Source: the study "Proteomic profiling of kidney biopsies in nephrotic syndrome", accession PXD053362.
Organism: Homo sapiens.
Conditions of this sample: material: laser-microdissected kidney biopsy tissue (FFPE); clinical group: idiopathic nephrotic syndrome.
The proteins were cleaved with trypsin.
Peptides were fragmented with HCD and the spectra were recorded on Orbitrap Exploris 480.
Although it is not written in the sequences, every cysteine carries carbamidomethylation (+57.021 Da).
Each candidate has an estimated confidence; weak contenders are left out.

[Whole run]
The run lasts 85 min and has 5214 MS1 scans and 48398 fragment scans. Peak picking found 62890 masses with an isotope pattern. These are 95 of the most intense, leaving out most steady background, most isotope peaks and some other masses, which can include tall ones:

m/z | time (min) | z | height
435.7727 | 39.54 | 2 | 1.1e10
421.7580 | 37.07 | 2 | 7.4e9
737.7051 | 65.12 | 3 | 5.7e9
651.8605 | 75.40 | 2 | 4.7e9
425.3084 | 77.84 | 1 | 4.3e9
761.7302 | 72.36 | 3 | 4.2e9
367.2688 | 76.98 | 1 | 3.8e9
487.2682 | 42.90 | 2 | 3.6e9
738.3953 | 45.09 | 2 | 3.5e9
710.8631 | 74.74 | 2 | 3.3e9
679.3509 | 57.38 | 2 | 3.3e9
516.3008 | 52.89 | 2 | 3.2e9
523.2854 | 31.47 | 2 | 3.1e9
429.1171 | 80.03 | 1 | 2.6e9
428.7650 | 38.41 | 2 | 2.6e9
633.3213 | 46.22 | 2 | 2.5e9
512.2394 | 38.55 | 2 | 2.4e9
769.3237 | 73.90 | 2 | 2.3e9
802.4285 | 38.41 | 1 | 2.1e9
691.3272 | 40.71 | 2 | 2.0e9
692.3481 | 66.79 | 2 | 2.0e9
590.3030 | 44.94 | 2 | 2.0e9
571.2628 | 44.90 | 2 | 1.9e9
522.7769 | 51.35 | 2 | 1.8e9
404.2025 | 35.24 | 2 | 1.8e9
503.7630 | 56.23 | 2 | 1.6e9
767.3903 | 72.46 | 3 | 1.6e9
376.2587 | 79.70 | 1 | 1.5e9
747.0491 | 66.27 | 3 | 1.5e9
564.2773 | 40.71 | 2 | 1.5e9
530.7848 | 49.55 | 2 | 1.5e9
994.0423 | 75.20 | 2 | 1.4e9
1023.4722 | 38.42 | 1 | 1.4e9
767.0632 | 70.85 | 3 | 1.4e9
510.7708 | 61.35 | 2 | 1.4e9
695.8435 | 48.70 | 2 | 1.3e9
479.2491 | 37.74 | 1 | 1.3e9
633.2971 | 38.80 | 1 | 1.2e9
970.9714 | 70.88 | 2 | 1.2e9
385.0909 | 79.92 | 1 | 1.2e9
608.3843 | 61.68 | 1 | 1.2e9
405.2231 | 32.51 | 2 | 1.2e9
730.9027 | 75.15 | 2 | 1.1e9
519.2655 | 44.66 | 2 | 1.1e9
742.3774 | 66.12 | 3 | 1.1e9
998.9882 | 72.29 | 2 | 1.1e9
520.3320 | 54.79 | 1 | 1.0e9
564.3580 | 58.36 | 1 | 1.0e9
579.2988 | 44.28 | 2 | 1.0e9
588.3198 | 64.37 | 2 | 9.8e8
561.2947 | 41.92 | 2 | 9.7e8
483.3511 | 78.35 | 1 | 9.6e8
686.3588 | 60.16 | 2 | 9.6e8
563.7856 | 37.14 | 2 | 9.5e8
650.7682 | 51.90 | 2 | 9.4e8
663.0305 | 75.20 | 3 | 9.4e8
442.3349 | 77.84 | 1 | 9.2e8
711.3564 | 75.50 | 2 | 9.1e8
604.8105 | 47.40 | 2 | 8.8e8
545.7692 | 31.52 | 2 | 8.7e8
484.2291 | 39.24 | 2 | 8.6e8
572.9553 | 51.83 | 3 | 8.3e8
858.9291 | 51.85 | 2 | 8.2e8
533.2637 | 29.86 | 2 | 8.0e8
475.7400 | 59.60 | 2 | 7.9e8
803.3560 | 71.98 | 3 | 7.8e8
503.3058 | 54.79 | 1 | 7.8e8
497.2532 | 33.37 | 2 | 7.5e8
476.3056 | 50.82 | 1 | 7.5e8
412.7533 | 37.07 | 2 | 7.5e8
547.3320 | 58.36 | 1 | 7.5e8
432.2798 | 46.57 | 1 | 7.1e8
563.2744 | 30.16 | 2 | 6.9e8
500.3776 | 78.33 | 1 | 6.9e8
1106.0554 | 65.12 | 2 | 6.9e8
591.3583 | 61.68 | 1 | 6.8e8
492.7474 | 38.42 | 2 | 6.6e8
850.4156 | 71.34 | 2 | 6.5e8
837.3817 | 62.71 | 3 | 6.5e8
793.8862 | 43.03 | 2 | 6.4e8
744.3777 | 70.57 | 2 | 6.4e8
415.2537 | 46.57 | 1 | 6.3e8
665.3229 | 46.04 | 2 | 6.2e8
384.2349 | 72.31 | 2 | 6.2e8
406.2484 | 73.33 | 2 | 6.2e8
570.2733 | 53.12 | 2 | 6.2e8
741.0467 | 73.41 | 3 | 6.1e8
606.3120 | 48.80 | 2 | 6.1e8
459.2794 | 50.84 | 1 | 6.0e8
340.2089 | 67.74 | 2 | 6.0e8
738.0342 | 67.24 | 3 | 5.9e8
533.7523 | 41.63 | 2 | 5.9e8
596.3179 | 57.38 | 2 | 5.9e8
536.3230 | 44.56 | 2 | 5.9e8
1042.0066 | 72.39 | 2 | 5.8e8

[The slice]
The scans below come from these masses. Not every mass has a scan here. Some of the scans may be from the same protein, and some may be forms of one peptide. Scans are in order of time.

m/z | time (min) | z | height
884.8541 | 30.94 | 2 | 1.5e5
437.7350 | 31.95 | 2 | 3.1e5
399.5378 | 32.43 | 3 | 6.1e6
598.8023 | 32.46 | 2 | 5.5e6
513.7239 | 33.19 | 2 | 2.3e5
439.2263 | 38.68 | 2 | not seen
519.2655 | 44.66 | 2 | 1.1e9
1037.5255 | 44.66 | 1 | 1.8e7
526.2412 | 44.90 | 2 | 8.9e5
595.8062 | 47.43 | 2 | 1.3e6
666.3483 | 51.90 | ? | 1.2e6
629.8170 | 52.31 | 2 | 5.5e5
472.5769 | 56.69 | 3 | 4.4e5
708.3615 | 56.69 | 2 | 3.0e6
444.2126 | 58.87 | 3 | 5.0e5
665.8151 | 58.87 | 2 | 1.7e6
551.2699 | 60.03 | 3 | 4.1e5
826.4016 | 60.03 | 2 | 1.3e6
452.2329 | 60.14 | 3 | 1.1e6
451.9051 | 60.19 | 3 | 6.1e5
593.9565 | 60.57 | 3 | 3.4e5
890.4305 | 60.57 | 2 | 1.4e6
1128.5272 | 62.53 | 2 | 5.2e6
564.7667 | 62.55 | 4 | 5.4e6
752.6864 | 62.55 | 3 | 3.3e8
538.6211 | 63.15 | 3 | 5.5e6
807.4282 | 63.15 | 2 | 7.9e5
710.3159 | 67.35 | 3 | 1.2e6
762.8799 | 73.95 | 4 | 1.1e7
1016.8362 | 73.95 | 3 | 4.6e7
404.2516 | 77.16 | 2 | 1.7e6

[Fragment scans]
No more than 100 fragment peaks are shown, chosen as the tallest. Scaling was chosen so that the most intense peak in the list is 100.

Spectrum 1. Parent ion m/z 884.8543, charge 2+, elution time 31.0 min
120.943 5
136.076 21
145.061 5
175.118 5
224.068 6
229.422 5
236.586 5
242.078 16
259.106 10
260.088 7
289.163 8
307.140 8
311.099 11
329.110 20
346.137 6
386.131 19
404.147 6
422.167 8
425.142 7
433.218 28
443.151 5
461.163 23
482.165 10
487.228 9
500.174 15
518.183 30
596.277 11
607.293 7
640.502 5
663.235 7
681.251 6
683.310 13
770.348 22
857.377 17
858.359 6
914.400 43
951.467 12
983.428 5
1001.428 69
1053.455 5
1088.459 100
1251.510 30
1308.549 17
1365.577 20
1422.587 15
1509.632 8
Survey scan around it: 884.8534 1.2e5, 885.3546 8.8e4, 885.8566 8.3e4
Peak labels: 1088.459 is y12 | 1001.428 is y11 | 914.400 is y10 | 518.183 is b7 | 1251.510 is y13 | 433.218 is y5 | 461.163 is b6 | 770.348 is y8 | 136.076 is Imm-Y | 1365.577 is y15 | 329.110 is b4-H2O | 386.131 is b5-H2O | 857.377 is y9 | 1308.549 is y14 | 242.078 is b3-H2O | 500.174 is b7-H2O | 1422.587 is y16 | 683.310 is y7 | 596.277 is y6 | 259.106 is int. SGGG | 289.163 is y3 | 1509.632 is y17 | 260.088 is b3 | 663.235 is b8-H2O | 681.251 is b8 | 404.147 is b5 | 443.151 is b6-H2O | 145.061 is b2 | 175.118 is y1 | 983.428 is y11-H2O
Sequence: GSS(+27.99)SGGGYSSGSSSYGSGGR (50%) or (+27.99)-GSSSGGGYSSGSSSYGSGGR (30%) or GS(+27.99)SSGGGYSSGSSSYGSGGR (10%)
Same sequence; the site is what is uncertain.
Source protein: Keratin, type II cytoskeletal 2 epidermal (KRT2, P35908) (or a close relative), a common contaminant

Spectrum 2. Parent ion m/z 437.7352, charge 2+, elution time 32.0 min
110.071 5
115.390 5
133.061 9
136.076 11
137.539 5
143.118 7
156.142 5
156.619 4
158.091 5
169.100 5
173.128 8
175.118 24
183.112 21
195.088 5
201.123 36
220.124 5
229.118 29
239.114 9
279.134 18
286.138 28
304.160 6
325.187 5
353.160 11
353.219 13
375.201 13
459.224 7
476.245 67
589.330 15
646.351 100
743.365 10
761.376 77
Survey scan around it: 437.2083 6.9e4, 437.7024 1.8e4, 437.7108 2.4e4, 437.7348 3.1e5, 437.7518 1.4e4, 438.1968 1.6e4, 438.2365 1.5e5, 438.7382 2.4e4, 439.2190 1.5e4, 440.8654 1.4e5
Peak labels: 646.351 is y6 | 761.376 is y7 | 476.245 is y4 | 201.123 is a2 | 229.118 is b2 | 286.138 is b3 | 175.118 is y1 | 589.330 is y5 | 375.201 is y3 | 743.365 is y7-H2O | 459.224 is y4-NH3 | 304.160 is y2 | 158.091 is y1-NH3
Sequence: LDGLTAER (99%)
Source protein: Keratin, type II cytoskeletal 2 epidermal (KRT2, P35908) (or a close relative), a common contaminant

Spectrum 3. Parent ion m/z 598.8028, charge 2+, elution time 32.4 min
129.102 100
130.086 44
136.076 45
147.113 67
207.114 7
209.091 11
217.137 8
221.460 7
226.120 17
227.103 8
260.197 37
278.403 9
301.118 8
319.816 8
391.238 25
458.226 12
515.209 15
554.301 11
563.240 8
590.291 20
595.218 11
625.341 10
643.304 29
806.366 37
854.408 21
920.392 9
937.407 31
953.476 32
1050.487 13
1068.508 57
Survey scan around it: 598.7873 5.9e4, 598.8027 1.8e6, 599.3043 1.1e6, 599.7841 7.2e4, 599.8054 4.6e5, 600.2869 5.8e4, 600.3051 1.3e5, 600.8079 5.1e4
Peak labels: 129.102 is y1-H2O | 147.113 is y1 | 1068.508 is y9 | 136.076 is Imm-Y | 130.086 is y1-NH3 | 260.197 is y2 | 806.366 is b7 | 953.476 is y8 | 937.407 is b8 | 643.304 is b6 | 391.238 is y3 | 854.408 is y7 | 590.291 is p-NH3++ | 226.120 is b2-H2O | 1050.487 is b9 | 458.226 is b4 | 554.301 is y4 | 625.341 is y5 | 227.103 is b2-NH3
Sequence: KDVDNAYMIK (99%)
Source protein: Keratin, type II cytoskeletal 2 epidermal (KRT2, P35908) (or a close relative), a common contaminant

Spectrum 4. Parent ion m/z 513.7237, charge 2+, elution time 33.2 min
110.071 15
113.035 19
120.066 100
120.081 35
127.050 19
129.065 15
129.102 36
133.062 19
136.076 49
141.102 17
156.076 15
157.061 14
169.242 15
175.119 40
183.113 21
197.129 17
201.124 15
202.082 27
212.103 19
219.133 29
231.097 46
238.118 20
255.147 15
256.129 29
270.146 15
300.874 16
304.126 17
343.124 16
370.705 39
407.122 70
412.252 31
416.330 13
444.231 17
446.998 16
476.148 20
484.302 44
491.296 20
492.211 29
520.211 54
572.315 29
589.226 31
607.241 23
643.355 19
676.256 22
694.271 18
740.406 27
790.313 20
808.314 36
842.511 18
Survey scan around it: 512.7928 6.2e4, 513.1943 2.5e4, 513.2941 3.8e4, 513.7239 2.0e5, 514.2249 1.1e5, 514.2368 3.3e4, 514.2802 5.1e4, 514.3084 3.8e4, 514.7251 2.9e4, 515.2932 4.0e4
Peak labels: 120.066 is y1 | 407.122 is b4 | 520.211 is b5 | 808.314 is b8 | 589.226 is b6-H2O | 219.133 is y2 | 492.211 is a5 | 607.241 is b6 | 676.256 is b7-H2O | 790.313 is b8-H2O | 694.271 is b7 | 343.124 is b4-CH4SO | 201.124 is y2-H2O
Sequence: M(+15.99)SGDLSSNVT (99%)
Source protein: Keratin, type II cytoskeletal 2 epidermal (KRT2, P35908) (or a close relative), a common contaminant

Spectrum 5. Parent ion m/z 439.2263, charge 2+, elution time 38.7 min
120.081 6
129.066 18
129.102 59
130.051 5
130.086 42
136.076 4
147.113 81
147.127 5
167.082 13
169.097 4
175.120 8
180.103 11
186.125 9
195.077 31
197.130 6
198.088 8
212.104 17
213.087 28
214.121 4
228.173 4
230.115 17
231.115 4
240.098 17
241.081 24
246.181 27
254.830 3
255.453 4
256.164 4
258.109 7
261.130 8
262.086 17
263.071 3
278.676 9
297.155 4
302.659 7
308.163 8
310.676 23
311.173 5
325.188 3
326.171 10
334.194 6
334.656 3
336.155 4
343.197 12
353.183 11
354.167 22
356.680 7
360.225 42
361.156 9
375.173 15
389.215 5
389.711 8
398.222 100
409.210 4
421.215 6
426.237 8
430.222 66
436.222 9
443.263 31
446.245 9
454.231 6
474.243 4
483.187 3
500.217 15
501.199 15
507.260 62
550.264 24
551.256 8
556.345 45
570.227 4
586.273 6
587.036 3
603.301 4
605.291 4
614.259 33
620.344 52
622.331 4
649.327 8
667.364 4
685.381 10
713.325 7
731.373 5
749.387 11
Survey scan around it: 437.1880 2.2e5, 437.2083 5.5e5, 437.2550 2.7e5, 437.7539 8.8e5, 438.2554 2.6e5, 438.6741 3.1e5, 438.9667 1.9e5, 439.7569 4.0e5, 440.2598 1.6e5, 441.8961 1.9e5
Peak labels: 147.113 is y1 | 430.222 is p-H2O++ | 507.260 is y4 | 129.102 is y1-H2O | 620.344 is y5 | 556.345 is y5-CH4SO | 360.225 is y3 | 130.086 is y1-NH3 | 614.259 is b5-H2O | 443.263 is y4-CH4SO | 246.181 is y2 | 241.081 is b2-NH3 | 310.676 is y5++ | 354.167 is b3-NH3 | 230.115 is a2 | 262.086 is int. M(+15.99)N | 240.098 is b2-H2O | 375.173 is int. LM(+15.99)N | 501.199 is b4-NH3 | 500.217 is b4-H2O | 343.197 is a3 | 353.183 is b3-H2O | 749.387 is y6 | 278.676 is y5-CH4SO++ | 361.156 is int. M(+15.99)NV | 261.130 is int. LM(+15.99) | 258.109 is b2 | 713.325 is b6-H2O | 454.231 is b4-CH4SO | 731.373 is y6-H2O
Sequence: QELM(+15.99)NVK (99%)
Source protein: Keratin, type II cytoskeletal 2 epidermal (KRT2, P35908) (or a close relative), a common contaminant

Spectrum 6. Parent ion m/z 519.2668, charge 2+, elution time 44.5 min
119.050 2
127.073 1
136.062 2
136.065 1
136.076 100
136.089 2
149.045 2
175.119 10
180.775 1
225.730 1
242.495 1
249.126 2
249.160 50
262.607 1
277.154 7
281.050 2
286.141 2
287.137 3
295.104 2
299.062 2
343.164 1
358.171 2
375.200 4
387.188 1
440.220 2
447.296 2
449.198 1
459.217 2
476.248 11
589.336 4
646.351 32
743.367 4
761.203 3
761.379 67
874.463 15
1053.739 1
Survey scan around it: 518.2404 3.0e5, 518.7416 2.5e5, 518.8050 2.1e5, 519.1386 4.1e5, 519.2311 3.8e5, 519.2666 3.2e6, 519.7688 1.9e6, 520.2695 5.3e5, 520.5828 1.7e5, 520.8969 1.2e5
Against scan 2, the neutral mass is about 163.06 Da heavier. The peaks in common include that scan's y1, y3, y4, y5, y6 and y7.
Peak labels: 136.076 is Imm-Y | 761.379 is y7 | 249.160 is a2 | 646.351 is y6 | 874.463 is y8 | 476.248 is y4 | 175.119 is y1 | 277.154 is b2 | 375.200 is y3 | 589.336 is y5 | 743.367 is y7-H2O | 287.137 is y2-NH3 | 286.141 is int. LDG | 459.217 is y4-NH3 | 358.171 is y3-NH3 | 387.188 is int. DGLT
Sequence: YLDGLTAER (99%)
Source protein: Keratin, type II cytoskeletal 2 epidermal (KRT2, P35908) (or a close relative), a common contaminant

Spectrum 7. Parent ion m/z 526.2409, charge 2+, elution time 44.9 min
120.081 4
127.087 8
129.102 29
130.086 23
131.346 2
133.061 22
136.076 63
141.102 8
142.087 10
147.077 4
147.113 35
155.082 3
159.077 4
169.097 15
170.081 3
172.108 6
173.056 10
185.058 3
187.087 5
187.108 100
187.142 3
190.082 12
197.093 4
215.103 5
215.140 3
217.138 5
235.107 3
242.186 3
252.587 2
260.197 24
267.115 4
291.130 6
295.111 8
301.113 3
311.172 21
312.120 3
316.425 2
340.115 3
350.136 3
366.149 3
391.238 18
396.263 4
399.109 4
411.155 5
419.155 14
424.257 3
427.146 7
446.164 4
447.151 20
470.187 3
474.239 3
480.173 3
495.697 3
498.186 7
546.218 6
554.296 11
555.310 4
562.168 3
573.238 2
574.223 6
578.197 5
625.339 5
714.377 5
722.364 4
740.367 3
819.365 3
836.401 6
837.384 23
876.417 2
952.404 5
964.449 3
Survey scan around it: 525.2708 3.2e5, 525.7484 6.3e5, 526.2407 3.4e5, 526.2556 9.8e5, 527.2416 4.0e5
Compared with scan 3, the neutral mass is about 145.12 Da lighter. The peaks in common include that scan's y1, y2, y3, y4 and y5. Shifted by that mass: scan 3's b6 to 498.186 (b5 here).
Peak labels: 187.108 is a2 | 136.076 is Imm-Y | 147.113 is y1 | 129.102 is y1-H2O | 260.197 is y2 | 130.086 is y1-NH3 | 837.384 is y7 | 447.151 is int. DN(-17.03)AY | 391.238 is y3 | 554.296 is y4 | 295.111 is int. YM | 498.186 is b5 | 427.146 is b4 | 625.339 is y5 | 215.103 is b2 | 197.093 is b2-H2O | 267.115 is int. YM-CO | 242.186 is y2-H2O | 366.149 is int. AYM | 235.107 is int. AY | 470.187 is a5 | 480.173 is b5-H2O | 312.120 is b3-H2O | 819.365 is y7-H2O
Sequence: DVDN(-17.03)AYMIK (75%) or anything else (25%)
Source protein: Keratin, type II cytoskeletal 2 epidermal (KRT2, P35908) (or a close relative), a common contaminant, if the peptide is right

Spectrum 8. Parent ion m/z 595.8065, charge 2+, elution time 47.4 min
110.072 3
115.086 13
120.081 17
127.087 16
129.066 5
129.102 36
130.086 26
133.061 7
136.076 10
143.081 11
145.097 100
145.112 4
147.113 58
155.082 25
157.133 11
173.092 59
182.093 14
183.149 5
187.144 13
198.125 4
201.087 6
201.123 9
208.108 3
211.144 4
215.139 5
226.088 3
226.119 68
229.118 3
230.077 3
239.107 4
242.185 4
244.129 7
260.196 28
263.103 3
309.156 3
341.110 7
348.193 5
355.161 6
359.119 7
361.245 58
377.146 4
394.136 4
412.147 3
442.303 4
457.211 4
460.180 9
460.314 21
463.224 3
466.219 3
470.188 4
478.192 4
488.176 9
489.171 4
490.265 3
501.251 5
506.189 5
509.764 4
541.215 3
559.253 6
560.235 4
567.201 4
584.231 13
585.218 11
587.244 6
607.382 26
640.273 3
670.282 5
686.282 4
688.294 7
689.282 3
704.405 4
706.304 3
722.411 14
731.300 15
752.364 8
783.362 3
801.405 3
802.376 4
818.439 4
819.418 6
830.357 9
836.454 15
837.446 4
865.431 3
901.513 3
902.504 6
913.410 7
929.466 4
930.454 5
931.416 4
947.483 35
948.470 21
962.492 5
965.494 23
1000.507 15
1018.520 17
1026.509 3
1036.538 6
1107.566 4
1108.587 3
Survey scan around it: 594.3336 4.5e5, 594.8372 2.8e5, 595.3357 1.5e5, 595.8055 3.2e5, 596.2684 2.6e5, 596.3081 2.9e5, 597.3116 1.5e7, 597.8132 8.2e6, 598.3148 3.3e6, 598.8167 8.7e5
Peak labels: 145.097 is a2 | 226.119 is b3-H2O | 173.092 is b2 | 361.245 is y3 | 147.113 is y1 | 129.102 is y1-H2O | 947.483 is y8 | 260.196 is y2 | 130.086 is y1-NH3 | 607.382 is y5 | 155.082 is b2-H2O | 460.314 is y4 | 1018.520 is y9 | 120.081 is Imm-F | 731.300 is b7 | 1000.507 is y9-H2O | 836.454 is y7 | 722.411 is y6 | 187.144 is int. TL-CO | 584.231 is b6 | 115.086 is int. AA-CO | 143.081 is int. AA | 488.176 is int. E(-18.01)NDF | 201.123 is int. VT | 913.410 is b9-H2O | 244.129 is b3 | 341.110 is int. E(-18.01)ND | 355.161 is b4 | 819.418 is y7-NH3 | 348.193 is int. FVT | 215.139 is int. TL | 930.454 is y8-NH3 | 501.251 is y9-NH3++ | 242.185 is y2-H2O | 567.201 is b6-NH3 | 931.416 is b9 | 442.303 is y4-H2O | 377.146 is int. NDF | 929.466 is y8-H2O | 818.439 is y7-H2O | 509.764 is y9++ | 412.147 is int. AE(-18.01)ND | 230.077 is int. ND | 263.103 is int. DF
Sequence: TAAE(-18.01)NDFVTLK (75%) or anything else (25%)
Source protein: Keratin, type II cytoskeletal 2 epidermal (KRT2, P35908) (or a close relative), a common contaminant, if the peptide is right

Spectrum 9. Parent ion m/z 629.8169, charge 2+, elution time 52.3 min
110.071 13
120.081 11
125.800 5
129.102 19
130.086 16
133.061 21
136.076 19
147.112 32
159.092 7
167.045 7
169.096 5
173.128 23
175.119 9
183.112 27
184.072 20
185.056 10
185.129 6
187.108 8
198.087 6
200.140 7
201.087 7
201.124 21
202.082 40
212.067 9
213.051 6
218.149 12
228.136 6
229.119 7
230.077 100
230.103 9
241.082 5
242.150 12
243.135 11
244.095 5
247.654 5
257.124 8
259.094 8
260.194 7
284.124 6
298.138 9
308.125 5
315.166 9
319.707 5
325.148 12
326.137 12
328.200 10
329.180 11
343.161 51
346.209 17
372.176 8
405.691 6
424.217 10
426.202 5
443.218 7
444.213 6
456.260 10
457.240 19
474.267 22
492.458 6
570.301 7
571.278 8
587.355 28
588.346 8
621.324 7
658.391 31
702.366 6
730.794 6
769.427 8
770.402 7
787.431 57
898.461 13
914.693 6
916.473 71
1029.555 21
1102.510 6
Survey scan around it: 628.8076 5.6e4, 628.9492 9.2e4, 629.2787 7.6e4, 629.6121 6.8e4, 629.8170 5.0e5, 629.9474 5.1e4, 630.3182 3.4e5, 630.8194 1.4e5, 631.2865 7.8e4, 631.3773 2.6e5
Peak labels: 230.077 is b2 | 916.473 is y8 | 787.431 is y7 | 343.161 is b3 | 202.082 is a2 | 147.112 is y1 | 658.391 is y6 | 587.355 is y5 | 474.267 is y4 | 1029.555 is y9 | 201.124 is y2-NH3 | 129.102 is y1-H2O | 457.240 is y4-NH3 | 346.209 is y3 | 130.086 is y1-NH3 | 898.461 is y8-H2O | 242.150 is int. LQ | 218.149 is y2 | 326.137 is b3-NH3 | 325.148 is b3-H2O | 243.135 is int. LE | 329.180 is y3-NH3 | 456.260 is y4-H2O | 328.200 is y3-H2O | 212.067 is b2-H2O | 315.166 is a3 | 257.124 is int. QQ | 769.427 is y7-H2O | 372.176 is int. LEE | 259.094 is int. EE | 200.140 is y2-H2O | 229.119 is int. DL | 770.402 is y7-NH3 | 201.087 is int. EA | 213.051 is b2-NH3 | 185.129 is int. AL | 241.082 is int. EE-H2O
Sequence: NDLEEALQQAK (99%)
Source protein: Keratin, type II cytoskeletal 2 epidermal (KRT2, P35908) (or a close relative), a common contaminant

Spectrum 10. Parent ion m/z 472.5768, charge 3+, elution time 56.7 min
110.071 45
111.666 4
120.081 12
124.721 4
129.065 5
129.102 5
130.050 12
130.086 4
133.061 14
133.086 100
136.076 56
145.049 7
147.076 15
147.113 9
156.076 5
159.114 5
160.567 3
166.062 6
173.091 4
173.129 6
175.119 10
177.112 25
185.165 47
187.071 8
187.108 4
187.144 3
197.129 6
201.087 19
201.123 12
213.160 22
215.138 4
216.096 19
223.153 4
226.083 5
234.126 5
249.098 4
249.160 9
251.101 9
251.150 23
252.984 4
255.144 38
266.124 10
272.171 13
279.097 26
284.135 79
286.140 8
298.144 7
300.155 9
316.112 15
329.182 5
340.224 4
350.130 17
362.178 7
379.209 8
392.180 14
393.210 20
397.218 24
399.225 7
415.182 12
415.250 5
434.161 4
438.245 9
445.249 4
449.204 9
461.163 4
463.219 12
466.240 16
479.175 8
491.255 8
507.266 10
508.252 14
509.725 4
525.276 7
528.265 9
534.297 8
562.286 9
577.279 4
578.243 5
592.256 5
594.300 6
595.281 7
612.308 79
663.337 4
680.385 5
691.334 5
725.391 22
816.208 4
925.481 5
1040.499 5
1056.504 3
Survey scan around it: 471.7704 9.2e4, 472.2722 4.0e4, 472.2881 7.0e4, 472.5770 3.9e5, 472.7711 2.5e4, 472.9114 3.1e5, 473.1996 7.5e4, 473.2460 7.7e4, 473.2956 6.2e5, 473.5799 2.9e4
Peak labels: 612.308 is y5 | 284.135 is y2 | 136.076 is Imm-Y | 185.165 is a2 | 110.071 is Imm-H | 397.218 is y3 | 213.160 is b2 | 725.391 is y6 | 466.240 is int. SQIH | 316.112 is int. DAE | 147.076 is y1 | 392.180 is int. LYD | 508.252 is y4-NH3 | 463.219 is int. LYDA | 130.050 is y1-NH3 | 266.124 is y2-H2O | 507.266 is y4-H2O | 562.286 is b5 | 379.209 is y3-H2O | 491.255 is b4 | 479.175 is int. YDAE | 595.281 is y5-NH3 | 298.144 is y5-NH3++ | 525.276 is y4 | 594.300 is y5-H2O | 691.334 is b6 | 1040.499 is y9 | 329.182 is int. ISQ | 129.065 is y1-H2O | 925.481 is y8 | 663.337 is a6
Sequence: VLYDAEISQIHQ (99%)
Source protein: Keratin, type II cytoskeletal 2 epidermal (KRT2, P35908) (or a close relative), a common contaminant

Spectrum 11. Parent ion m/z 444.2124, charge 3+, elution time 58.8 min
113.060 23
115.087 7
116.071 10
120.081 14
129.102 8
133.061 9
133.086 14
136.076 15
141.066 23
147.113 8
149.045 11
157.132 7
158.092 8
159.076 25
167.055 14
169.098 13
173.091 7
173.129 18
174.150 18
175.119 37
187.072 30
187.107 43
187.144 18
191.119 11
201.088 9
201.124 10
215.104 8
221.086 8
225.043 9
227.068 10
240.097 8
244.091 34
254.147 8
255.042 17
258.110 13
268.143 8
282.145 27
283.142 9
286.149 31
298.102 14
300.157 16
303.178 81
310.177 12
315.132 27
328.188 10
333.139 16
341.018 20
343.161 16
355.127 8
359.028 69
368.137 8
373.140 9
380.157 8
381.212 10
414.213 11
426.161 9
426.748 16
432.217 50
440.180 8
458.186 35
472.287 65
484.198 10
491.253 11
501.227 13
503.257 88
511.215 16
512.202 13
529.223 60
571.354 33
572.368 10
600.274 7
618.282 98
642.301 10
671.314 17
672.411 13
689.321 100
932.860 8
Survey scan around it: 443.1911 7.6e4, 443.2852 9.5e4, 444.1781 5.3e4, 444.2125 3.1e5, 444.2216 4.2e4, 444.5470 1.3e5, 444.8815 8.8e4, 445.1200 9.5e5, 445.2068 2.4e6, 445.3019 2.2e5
Peak labels: 689.321 is y6 | 618.282 is y5 | 503.257 is y4 | 303.178 is y2 | 529.223 is b5 | 432.217 is y3 | 187.107 is a2 | 175.119 is y1 | 458.186 is b4 | 244.091 is int. QD | 286.149 is y2-NH3 | 187.072 is int. DA | 315.132 is int. QDA | 159.076 is int. DA-CO | 671.314 is y6-H2O | 343.161 is b3 | 511.215 is b5-H2O | 300.157 is int. DAI | 258.110 is int. EQ | 512.202 is b5-NH3 | 501.227 is a5 | 414.213 is y3-H2O | 642.301 is b6 | 201.088 is int. AE | 240.097 is int. EQ-H2O | 215.104 is b2 | 440.180 is b4-H2O | 158.092 is y1-NH3 | 173.091 is int. AE-CO | 600.274 is y5-H2O
Sequence: N(+0.98)VQDAIADAEQR (95%)
Source protein: Keratin, type II cytoskeletal 2 epidermal (KRT2, P35908) (or a close relative), a common contaminant

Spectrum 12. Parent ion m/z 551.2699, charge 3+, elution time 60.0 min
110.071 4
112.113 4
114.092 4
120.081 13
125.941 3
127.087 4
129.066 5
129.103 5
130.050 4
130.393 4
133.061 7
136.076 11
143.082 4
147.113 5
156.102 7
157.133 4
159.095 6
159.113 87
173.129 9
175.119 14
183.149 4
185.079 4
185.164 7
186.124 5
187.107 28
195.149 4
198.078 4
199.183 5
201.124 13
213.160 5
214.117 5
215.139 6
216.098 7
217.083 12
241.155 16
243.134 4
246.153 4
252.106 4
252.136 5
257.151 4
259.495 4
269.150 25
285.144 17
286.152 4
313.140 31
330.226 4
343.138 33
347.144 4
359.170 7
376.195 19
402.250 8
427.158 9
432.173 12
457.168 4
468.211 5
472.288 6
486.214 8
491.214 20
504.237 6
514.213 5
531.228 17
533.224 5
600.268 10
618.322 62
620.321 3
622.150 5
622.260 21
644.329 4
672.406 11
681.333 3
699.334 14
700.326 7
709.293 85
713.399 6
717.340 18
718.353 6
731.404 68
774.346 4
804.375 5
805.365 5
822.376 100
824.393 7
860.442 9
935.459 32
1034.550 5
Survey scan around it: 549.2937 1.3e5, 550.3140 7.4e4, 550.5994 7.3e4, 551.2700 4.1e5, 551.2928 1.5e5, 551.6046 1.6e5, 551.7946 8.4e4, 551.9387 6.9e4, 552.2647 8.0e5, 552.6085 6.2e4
Peak labels: 822.376 is y7 | 159.113 is a2 | 709.293 is y6 | 935.459 is y8 | 187.107 is b2 | 622.260 is y5 | 491.214 is y4 | 376.195 is y3 | 717.340 is b7 | 175.119 is y1 | 699.334 is b7-H2O | 201.124 is int. VT | 217.083 is int. TD | 432.173 is int. TDTN | 600.268 is b6-H2O | 173.129 is int. VT-CO | 486.214 is b5-H2O | 185.164 is int. VI-CO | 359.170 is y3-NH3 | 216.098 is int. TN | 213.160 is int. VI | 804.375 is y7-H2O | 214.117 is int. NV | 186.124 is int. NV-CO
Sequence: SVTDTNVILSMDNSR (99%)
Source protein: Keratin, type II cytoskeletal 2 epidermal (KRT2, P35908) (or a close relative), a common contaminant

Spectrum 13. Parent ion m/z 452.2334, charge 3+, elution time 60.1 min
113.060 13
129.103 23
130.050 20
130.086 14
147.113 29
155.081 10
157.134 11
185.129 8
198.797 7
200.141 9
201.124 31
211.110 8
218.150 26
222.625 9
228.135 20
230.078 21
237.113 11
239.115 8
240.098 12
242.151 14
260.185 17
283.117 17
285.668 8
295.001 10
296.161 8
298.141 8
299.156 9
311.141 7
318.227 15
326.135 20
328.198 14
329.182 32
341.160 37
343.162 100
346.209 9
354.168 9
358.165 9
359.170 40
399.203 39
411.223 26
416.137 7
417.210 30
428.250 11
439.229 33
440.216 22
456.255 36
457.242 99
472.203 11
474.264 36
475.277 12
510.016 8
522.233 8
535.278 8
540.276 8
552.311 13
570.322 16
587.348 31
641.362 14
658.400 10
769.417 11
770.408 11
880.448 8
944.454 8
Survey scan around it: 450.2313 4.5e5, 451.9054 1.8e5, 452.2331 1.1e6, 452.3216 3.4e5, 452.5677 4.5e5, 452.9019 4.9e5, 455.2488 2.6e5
Peak labels: -
Sequence: unknown

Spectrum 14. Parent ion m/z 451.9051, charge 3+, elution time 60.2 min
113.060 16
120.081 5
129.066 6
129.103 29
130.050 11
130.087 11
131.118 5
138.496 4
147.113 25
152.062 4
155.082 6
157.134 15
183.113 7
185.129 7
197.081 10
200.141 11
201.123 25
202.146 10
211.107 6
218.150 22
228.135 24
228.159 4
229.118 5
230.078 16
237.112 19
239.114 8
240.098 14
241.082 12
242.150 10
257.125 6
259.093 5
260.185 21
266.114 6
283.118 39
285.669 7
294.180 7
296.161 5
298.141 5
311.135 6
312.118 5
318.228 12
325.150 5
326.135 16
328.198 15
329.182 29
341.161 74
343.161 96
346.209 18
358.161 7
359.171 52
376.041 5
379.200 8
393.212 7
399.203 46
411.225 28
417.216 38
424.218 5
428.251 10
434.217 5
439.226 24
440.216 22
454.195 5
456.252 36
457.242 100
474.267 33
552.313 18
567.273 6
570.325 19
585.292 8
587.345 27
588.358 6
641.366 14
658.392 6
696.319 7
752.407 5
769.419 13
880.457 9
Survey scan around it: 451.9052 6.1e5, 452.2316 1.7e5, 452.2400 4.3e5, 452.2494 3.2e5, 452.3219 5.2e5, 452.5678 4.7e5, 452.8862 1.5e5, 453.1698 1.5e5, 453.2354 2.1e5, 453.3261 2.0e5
Compared with scan 9, this peptide measures about 95.07 Da heavier. Recurring here: scan 9's y1, y2, y3, y4, y5 and y6.
Peak labels: 457.242 is y4-NH3 | 343.161 is b3 | 456.252 is b4 | 474.267 is y4 | 329.182 is y3-NH3 | 129.103 is y1-H2O | 587.345 is y5 | 147.113 is y1 | 201.123 is y2-NH3 | 228.135 is b2 | 439.226 is b4-NH3 | 218.150 is y2 | 570.325 is y5-NH3 | 346.209 is y3 | 326.135 is b3-NH3 | 230.078 is int. ND | 328.198 is y3-H2O | 157.134 is int. AL-CO | 641.366 is y6-NH3 | 769.419 is y7 | 241.082 is int. EE(-18.01) | 130.087 is y1-NH3 | 200.141 is a2 | 242.150 is int. LQ | 428.251 is a4 | 585.292 is b5 | 696.319 is b6 | 358.161 is int. DLE | 294.180 is y5++ | 185.129 is int. AL | 285.669 is y5-NH3++ | 658.392 is y6 | 257.125 is int. QQ | 211.107 is b2-NH3 | 567.273 is b5-H2O | 312.118 is int. EE(-18.01)A | 229.118 is int. DL | 424.218 is int. E(-18.01)ALQ | 325.150 is b3-H2O | 752.407 is y7-NH3 | 296.161 is int. E(-18.01)AL
Sequence: LNDLEE(-18.01)ALQQAK (70%) or LNDLE(-18.01)EALQQAK (15%)
Same sequence; the site is what is uncertain.
Source protein: Keratin, type II cytoskeletal 2 epidermal (KRT2, P35908) (or a close relative), a common contaminant

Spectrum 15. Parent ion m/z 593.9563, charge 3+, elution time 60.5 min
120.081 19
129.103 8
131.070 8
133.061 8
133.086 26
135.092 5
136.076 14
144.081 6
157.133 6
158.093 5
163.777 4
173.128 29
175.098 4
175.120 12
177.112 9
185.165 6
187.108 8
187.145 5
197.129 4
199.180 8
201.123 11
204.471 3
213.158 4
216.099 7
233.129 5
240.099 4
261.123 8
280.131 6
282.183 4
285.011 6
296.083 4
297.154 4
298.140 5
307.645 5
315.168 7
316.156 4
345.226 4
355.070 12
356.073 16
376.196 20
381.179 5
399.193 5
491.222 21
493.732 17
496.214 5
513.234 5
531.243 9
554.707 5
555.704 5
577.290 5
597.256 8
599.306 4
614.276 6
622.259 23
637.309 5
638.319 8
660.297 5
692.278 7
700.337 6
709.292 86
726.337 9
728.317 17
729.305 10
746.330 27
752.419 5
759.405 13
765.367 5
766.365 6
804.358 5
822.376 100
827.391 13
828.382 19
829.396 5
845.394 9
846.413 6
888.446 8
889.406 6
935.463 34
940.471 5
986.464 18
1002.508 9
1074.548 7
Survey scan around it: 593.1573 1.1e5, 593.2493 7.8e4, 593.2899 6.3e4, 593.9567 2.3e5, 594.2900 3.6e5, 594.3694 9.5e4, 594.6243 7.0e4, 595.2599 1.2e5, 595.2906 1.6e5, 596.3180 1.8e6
Against scan 12, this peptide measures about 128.06 Da heavier. Shared peaks include scan 12's y1, y3, y4, y5, y6, y7 and y8. Shifted by that mass: that scan's b2 to 315.168 (b3 here), b7 to 845.394 (b8 here).
Peak labels: 822.376 is y7 | 709.292 is y6 | 935.463 is y8 | 173.128 is int. VT-CO | 746.330 is b7 | 622.259 is y5 | 491.222 is y4 | 376.196 is y3 | 828.382 is b8-NH3 | 728.317 is b7-H2O | 827.391 is b8-H2O | 175.120 is y1 | 201.123 is int. VT | 729.305 is b7-NH3 | 845.394 is b8 | 531.243 is b5 | 187.108 is int. SV | 216.099 is b2 | 315.168 is b3 | 692.278 is y6-NH3 | 185.165 is int. VI-CO | 614.276 is b6-H2O | 804.358 is y7-H2O | 513.234 is b5-H2O | 298.140 is b3-NH3 | 399.193 is b4-NH3 | 158.093 is y1-NH3 | 940.471 is b9-H2O | 297.154 is b3-H2O | 213.158 is int. VI
Sequence: QSVTDTNVILSMDNSR (99%)
Source protein: Keratin, type II cytoskeletal 2 epidermal (KRT2, P35908) (or a close relative), a common contaminant

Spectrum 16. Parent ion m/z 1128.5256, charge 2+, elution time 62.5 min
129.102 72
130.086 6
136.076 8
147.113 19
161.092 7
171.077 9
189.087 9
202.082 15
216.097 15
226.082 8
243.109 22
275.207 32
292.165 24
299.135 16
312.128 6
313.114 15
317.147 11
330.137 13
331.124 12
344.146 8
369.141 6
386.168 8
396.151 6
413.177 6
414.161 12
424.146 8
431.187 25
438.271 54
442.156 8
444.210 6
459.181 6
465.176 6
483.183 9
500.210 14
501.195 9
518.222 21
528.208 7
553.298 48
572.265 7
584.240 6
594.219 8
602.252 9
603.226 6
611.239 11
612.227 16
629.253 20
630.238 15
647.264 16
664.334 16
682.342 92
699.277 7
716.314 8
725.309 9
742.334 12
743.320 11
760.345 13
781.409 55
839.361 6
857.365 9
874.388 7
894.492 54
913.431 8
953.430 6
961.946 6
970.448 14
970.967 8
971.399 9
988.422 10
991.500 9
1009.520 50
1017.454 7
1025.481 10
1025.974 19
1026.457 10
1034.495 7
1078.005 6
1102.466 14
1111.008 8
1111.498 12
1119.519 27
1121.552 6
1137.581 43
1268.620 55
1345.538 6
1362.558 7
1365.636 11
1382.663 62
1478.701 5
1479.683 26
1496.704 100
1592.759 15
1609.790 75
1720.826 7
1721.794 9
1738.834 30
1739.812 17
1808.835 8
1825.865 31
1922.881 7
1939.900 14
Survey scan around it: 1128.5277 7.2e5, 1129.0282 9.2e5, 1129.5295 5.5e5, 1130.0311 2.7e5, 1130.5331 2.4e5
Peak labels: 1496.704 is y12 | 682.342 is y5 | 1609.790 is y13 | 129.102 is y1-H2O | 1382.663 is y11 | 781.409 is y6 | 1268.620 is y10 | 894.492 is y7 | 438.271 is y3 | 1009.520 is y8 | 553.298 is y4 | 1137.581 is y9 | 275.207 is y2 | 1825.865 is y15 | 1738.834 is y14 | 1119.519 is p-H2O++ | 1479.683 is y12-NH3 | 431.187 is b4 | 292.165 is int. YK | 243.109 is int. QN | 518.222 is b5 | 629.253 is b6-H2O | 147.113 is y1 | 1025.974 is y17-NH3++ | 647.264 is b6 | 664.334 is y5-H2O | 299.135 is b3-H2O | 216.097 is int. SQ | 630.238 is b6-NH3 | 1592.759 is y13-NH3 | 202.082 is int. NS | 313.114 is int. NSE-H2O | 1939.900 is y16 | 500.210 is b5-H2O | 970.448 is y16++ | 760.345 is b7 | 742.334 is b7-H2O | 414.161 is b4-NH3 | 331.124 is int. NSE | 743.320 is b7-NH3 | 1365.636 is y11-NH3 | 317.147 is b3 | 1025.481 is y17-H2O++ | 189.087 is b2 | 501.195 is b5-NH3 | 991.500 is y8-H2O | 971.399 is b9-NH3 | 1721.794 is y14-NH3 | 171.077 is b2-H2O | 857.365 is b8-NH3 | 913.431 is y15++ | 1808.835 is y15-NH3 | 136.076 is Imm-Y | 344.146 is int. VED | 1720.826 is y14-H2O | 1922.881 is y16-NH3 | 874.388 is b8 | 161.092 is a2 | 1362.558 is b12 | 1034.495 is y17++ | 413.177 is b4-H2O | 1078.005 is y18++ | 961.946 is y16-NH3++ | 459.181 is int. QNSE | 1345.538 is b12-NH3 | 130.086 is y1-NH3 | 444.210 is int. NSEL | 1478.701 is y12-H2O
Sequence: TSQNSELNNMQDLVEDYKK (99%)
Source protein: Keratin, type II cytoskeletal 2 epidermal (KRT2, P35908) (or a close relative), a common contaminant

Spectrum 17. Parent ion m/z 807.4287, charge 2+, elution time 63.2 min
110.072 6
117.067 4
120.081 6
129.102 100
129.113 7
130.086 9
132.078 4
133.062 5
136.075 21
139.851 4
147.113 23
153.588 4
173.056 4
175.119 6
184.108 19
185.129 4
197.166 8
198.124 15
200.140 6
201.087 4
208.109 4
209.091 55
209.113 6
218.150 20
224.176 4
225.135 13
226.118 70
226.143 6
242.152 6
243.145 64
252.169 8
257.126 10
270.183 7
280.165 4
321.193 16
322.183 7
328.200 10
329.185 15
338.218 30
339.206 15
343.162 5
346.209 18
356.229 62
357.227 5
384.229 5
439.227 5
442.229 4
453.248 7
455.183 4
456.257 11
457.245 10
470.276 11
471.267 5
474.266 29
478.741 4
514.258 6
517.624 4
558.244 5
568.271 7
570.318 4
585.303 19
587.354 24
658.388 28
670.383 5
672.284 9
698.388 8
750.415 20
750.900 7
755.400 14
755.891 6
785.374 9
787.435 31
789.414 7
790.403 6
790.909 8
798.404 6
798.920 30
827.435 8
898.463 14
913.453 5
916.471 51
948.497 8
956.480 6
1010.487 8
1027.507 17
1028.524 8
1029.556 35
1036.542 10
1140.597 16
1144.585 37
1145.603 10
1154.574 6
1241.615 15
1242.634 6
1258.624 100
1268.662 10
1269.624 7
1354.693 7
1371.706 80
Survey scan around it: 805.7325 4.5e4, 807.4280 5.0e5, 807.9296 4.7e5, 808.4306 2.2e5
Relative to scan 9, the neutral mass is about 355.22 Da heavier. Shared peaks include scan 9's y2, y3, y4, y5, y6, y7, y8 and y9. Shifted by that mass: scan 9's b2 to 585.303 (b5 here), b3 to 698.388 (b6 here).
Peak labels: 1258.624 is y11 | 129.102 is y1-H2O | 1371.706 is y12 | 226.118 is b2-NH3 | 243.145 is b2 | 356.229 is b3 | 916.471 is y8 | 1144.585 is y10 | 1029.556 is y9 | 787.435 is y7 | 338.218 is b3-H2O | 798.920 is p-NH3++ | 474.266 is y4 | 658.388 is y6 | 587.354 is y5 | 147.113 is y1 | 750.415 is y13++ | 218.150 is y2 | 585.303 is b5 | 346.209 is y3 | 1027.507 is b9 | 1140.597 is b10 | 339.206 is b3-NH3 | 329.185 is y3-NH3 | 1241.615 is y11-NH3 | 898.463 is y8-H2O | 225.135 is b2-H2O | 470.276 is b4 | 456.257 is y4-H2O | 457.245 is y4-NH3 | 257.126 is int. QQ | 328.200 is y3-H2O | 1268.662 is b11 | 130.086 is y1-NH3 | 827.435 is b7 | 1010.487 is b9-NH3 | 698.388 is b6 | 568.271 is b5-NH3 | 1354.693 is y12-NH3 | 453.248 is b4-NH3 | 956.480 is b8 | 200.140 is y2-H2O | 514.258 is b9++ | 242.152 is int. LQ | 343.162 is int. LND | 570.318 is y5-NH3 | 478.741 is b8++ | 201.087 is int. EA | 442.229 is int. EALQ | 185.129 is int. AL
Sequence: NKLNDLEEALQQAK (99%)
Source protein: Keratin, type II cytoskeletal 2 epidermal (KRT2, P35908) (or a close relative), a common contaminant

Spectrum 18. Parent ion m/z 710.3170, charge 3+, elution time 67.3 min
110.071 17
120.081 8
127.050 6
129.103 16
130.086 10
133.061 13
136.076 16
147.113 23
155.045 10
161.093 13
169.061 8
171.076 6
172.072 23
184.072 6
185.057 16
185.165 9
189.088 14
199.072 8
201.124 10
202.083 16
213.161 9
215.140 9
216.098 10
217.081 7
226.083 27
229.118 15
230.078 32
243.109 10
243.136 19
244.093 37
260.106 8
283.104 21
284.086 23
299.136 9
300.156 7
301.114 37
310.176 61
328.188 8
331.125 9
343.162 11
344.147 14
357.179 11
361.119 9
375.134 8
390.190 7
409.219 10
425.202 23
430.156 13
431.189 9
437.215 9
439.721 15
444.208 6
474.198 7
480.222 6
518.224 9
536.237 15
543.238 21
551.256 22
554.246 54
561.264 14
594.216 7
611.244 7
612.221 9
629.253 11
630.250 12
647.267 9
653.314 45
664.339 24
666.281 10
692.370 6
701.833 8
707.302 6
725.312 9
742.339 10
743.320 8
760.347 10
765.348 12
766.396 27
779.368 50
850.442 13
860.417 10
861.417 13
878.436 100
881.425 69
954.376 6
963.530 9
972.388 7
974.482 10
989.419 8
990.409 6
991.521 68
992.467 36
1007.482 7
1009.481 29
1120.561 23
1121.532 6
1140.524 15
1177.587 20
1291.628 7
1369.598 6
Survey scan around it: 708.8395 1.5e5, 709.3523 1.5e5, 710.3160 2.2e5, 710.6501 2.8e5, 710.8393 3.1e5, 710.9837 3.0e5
Relative to scan 16, this peptide measures about 127.11 Da lighter. The peaks in common include that scan's b2, b4, b5, b6, b7 and y1. Shifted by that mass: that scan's y12 to 1369.598 (y11 here).
Peak labels: 881.425 is y7 | 310.176 is y2 | 554.246 is y4 | 653.314 is y5 | 992.467 is y8-NH3 | 1009.481 is y8 | 766.396 is y6 | 425.202 is y3 | 147.113 is y1 | 129.103 is y1-H2O | 136.076 is Imm-Y | 536.237 is y4-H2O | 1140.524 is y9 | 189.088 is b2 | 344.147 is int. VED | 161.093 is a2 | 629.253 is b6-H2O | 357.179 is int. ELN | 343.162 is int. LNN(+0.98) | 760.347 is b7 | 130.086 is y1-NH3 | 742.339 is b7-H2O | 518.224 is b5 | 361.119 is int. NN(+0.98)M | 331.125 is int. NSE | 647.267 is b6 | 431.189 is b4 | 299.136 is b3-H2O | 989.419 is b9 | 743.320 is b7-NH3 | 328.188 is int. DLV | 375.134 is int. N(+0.98)MQ | 474.198 is int. LNN(+0.98)M | 972.388 is b9-NH3 | 444.208 is int. NSEL | 1369.598 is y11 | 171.076 is b2-H2O
Sequence: TSQNSELNN(+0.98)MQDLVEDYK (60%) or TSQNSELN(+0.98)NMQDLVEDYK (35%)
Same sequence; the site is what is uncertain.
Source protein: Keratin, type II cytoskeletal 2 epidermal (KRT2, P35908) (or a close relative), a common contaminant

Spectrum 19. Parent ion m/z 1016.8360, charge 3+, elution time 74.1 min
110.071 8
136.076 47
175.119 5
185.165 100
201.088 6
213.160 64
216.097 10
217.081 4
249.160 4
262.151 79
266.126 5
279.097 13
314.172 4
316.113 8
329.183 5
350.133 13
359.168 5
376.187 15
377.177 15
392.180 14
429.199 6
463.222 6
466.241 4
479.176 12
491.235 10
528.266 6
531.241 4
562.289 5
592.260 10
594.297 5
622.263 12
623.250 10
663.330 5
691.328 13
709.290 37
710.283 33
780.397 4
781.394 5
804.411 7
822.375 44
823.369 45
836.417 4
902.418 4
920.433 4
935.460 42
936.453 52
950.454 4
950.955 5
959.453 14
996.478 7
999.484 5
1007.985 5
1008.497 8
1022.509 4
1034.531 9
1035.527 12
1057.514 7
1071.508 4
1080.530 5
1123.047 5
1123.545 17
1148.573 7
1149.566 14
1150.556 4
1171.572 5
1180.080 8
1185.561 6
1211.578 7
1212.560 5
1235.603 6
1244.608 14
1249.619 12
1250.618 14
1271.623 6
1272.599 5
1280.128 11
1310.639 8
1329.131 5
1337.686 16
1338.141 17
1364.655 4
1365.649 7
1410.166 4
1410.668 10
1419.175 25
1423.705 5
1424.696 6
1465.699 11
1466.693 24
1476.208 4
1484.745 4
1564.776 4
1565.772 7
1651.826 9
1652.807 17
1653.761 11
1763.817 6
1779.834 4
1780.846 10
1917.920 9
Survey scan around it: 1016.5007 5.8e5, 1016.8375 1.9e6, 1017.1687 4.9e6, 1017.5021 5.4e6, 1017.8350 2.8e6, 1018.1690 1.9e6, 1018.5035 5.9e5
Compared with scan 15, this peptide measures about 1268.64 Da heavier. Recurring here: scan 15's y1, y3, y5, y6, y7 and y8. Moved by the same mass: scan 15's b2 to 1484.745 (b13 here).
Peak labels: 185.165 is a2 | 262.151 is y2 | 213.160 is b2 | 136.076 is Imm-Y | 822.375 is y7 | 935.460 is y8 | 709.290 is y6 | 1466.693 is y26-NH3++ | 376.187 is y3 | 1250.618 is y11 M+1 | 392.180 is int. LYD | 691.328 is b6 | 350.133 is int. YDA | 279.097 is int. YD | 479.176 is int. YDAE | 622.263 is y5 | 1035.527 is y9 M+1 | 1249.619 is y11 | 1465.699 is y13 | 1410.668 is y25-NH3++ M+1 | 216.097 is int. SQ | 1034.531 is y9 | 1651.826 is y15 | 110.071 is Imm-H | 316.113 is int. DAE | 1148.573 is y10 | 1565.772 is b14-H2O | 1365.649 is y12 M+1 | 804.411 is b7 | 1057.514 is b19++ | 429.199 is int. DAEI | 201.088 is int. AE | 1235.603 is y22-NH3++ | 950.955 is b17++ | 663.330 is a6 | 562.289 is b5 | 175.119 is y1 | 359.168 is y3-NH3 | 1123.047 is y20++ | 999.484 is b18-NH3++ | 329.183 is int. ISQ | 266.126 is int. HQ | 1007.985 is b18++ | 1364.655 is y12 | 1779.834 is y16 | 950.454 is y17-NH3++ | 1410.166 is y25-NH3++ | 217.081 is int. TD | 466.241 is int. SQIH | 1564.776 is y14 | 1484.745 is b13 | 314.172 is int. AEI
Sequence: VLYDAEISQIHQSVTDTNVILSMDNSR (99%)
Source protein: Keratin, type II cytoskeletal 2 epidermal (KRT2, P35908) (or a close relative), a common contaminant

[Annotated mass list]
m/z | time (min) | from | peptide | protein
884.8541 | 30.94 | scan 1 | GSS(+27.99)SGGGYSSGSSSYGSGGR (site uncertain) | KRT2 (or a close relative), a contaminant
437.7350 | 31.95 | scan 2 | LDGLTAER | KRT2 (or a close relative), a contaminant
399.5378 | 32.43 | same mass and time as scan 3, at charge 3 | KDVDNAYMIK | KRT2 (or a close relative), a contaminant
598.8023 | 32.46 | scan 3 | KDVDNAYMIK | KRT2 (or a close relative), a contaminant
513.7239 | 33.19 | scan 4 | M(+15.99)SGDLSSNVT | KRT2 (or a close relative), a contaminant
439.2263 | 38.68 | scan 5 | QELM(+15.99)NVK | KRT2 (or a close relative), a contaminant
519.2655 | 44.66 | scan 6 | YLDGLTAER | KRT2 (or a close relative), a contaminant
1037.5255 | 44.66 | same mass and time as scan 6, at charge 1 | YLDGLTAER | KRT2 (or a close relative), a contaminant
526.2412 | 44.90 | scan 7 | DVDN(-17.03)AYMIK (uncertain) | KRT2 (or a close relative), a contaminant, if the peptide is right
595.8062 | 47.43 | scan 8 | TAAE(-18.01)NDFVTLK (uncertain) | KRT2 (or a close relative), a contaminant, if the peptide is right
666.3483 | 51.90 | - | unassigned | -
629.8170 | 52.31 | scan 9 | NDLEEALQQAK | KRT2 (or a close relative), a contaminant
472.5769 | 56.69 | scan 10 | VLYDAEISQIHQ | KRT2 (or a close relative), a contaminant
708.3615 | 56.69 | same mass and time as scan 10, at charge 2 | VLYDAEISQIHQ | KRT2 (or a close relative), a contaminant
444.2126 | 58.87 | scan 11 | N(+0.98)VQDAIADAEQR | KRT2 (or a close relative), a contaminant
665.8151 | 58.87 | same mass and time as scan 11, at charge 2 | N(+0.98)VQDAIADAEQR | KRT2 (or a close relative), a contaminant
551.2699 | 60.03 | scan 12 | SVTDTNVILSMDNSR | KRT2 (or a close relative), a contaminant
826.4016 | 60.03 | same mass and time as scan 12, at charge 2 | SVTDTNVILSMDNSR | KRT2 (or a close relative), a contaminant
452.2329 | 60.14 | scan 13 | unassigned | -
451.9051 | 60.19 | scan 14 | LNDLEE(-18.01)ALQQAK (site uncertain) | KRT2 (or a close relative), a contaminant
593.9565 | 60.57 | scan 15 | QSVTDTNVILSMDNSR | KRT2 (or a close relative), a contaminant
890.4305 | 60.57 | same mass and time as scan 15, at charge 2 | QSVTDTNVILSMDNSR | KRT2 (or a close relative), a contaminant
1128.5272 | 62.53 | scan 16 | TSQNSELNNMQDLVEDYKK | KRT2 (or a close relative), a contaminant
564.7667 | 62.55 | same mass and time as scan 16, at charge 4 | TSQNSELNNMQDLVEDYKK | KRT2 (or a close relative), a contaminant
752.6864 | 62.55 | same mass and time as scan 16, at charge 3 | TSQNSELNNMQDLVEDYKK | KRT2 (or a close relative), a contaminant
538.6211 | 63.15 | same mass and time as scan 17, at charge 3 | NKLNDLEEALQQAK | KRT2 (or a close relative), a contaminant
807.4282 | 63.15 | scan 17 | NKLNDLEEALQQAK | KRT2 (or a close relative), a contaminant
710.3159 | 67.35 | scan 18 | TSQNSELNN(+0.98)MQDLVEDYK (site uncertain) | KRT2 (or a close relative), a contaminant
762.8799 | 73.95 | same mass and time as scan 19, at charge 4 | VLYDAEISQIHQSVTDTNVILSMDNSR | KRT2 (or a close relative), a contaminant
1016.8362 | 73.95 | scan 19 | VLYDAEISQIHQSVTDTNVILSMDNSR | KRT2 (or a close relative), a contaminant
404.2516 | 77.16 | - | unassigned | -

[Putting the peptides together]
- Scans 1, 2, 3, 4, 5, 6, 9, 10, 11, 12, 14, 15, 16, 17, 18 and 19: 16 peptides of Keratin, type II cytoskeletal 2 epidermal (KRT2, P35908), a common contaminant. These scans cover residues 239-266, 287-296, 315-341, 419-430, 440-453, 464-470, 491-500 and 525-544 of its 639 residues. 1 of the peptides could also come from a close relative. Scans 7 and 8 may belong here too.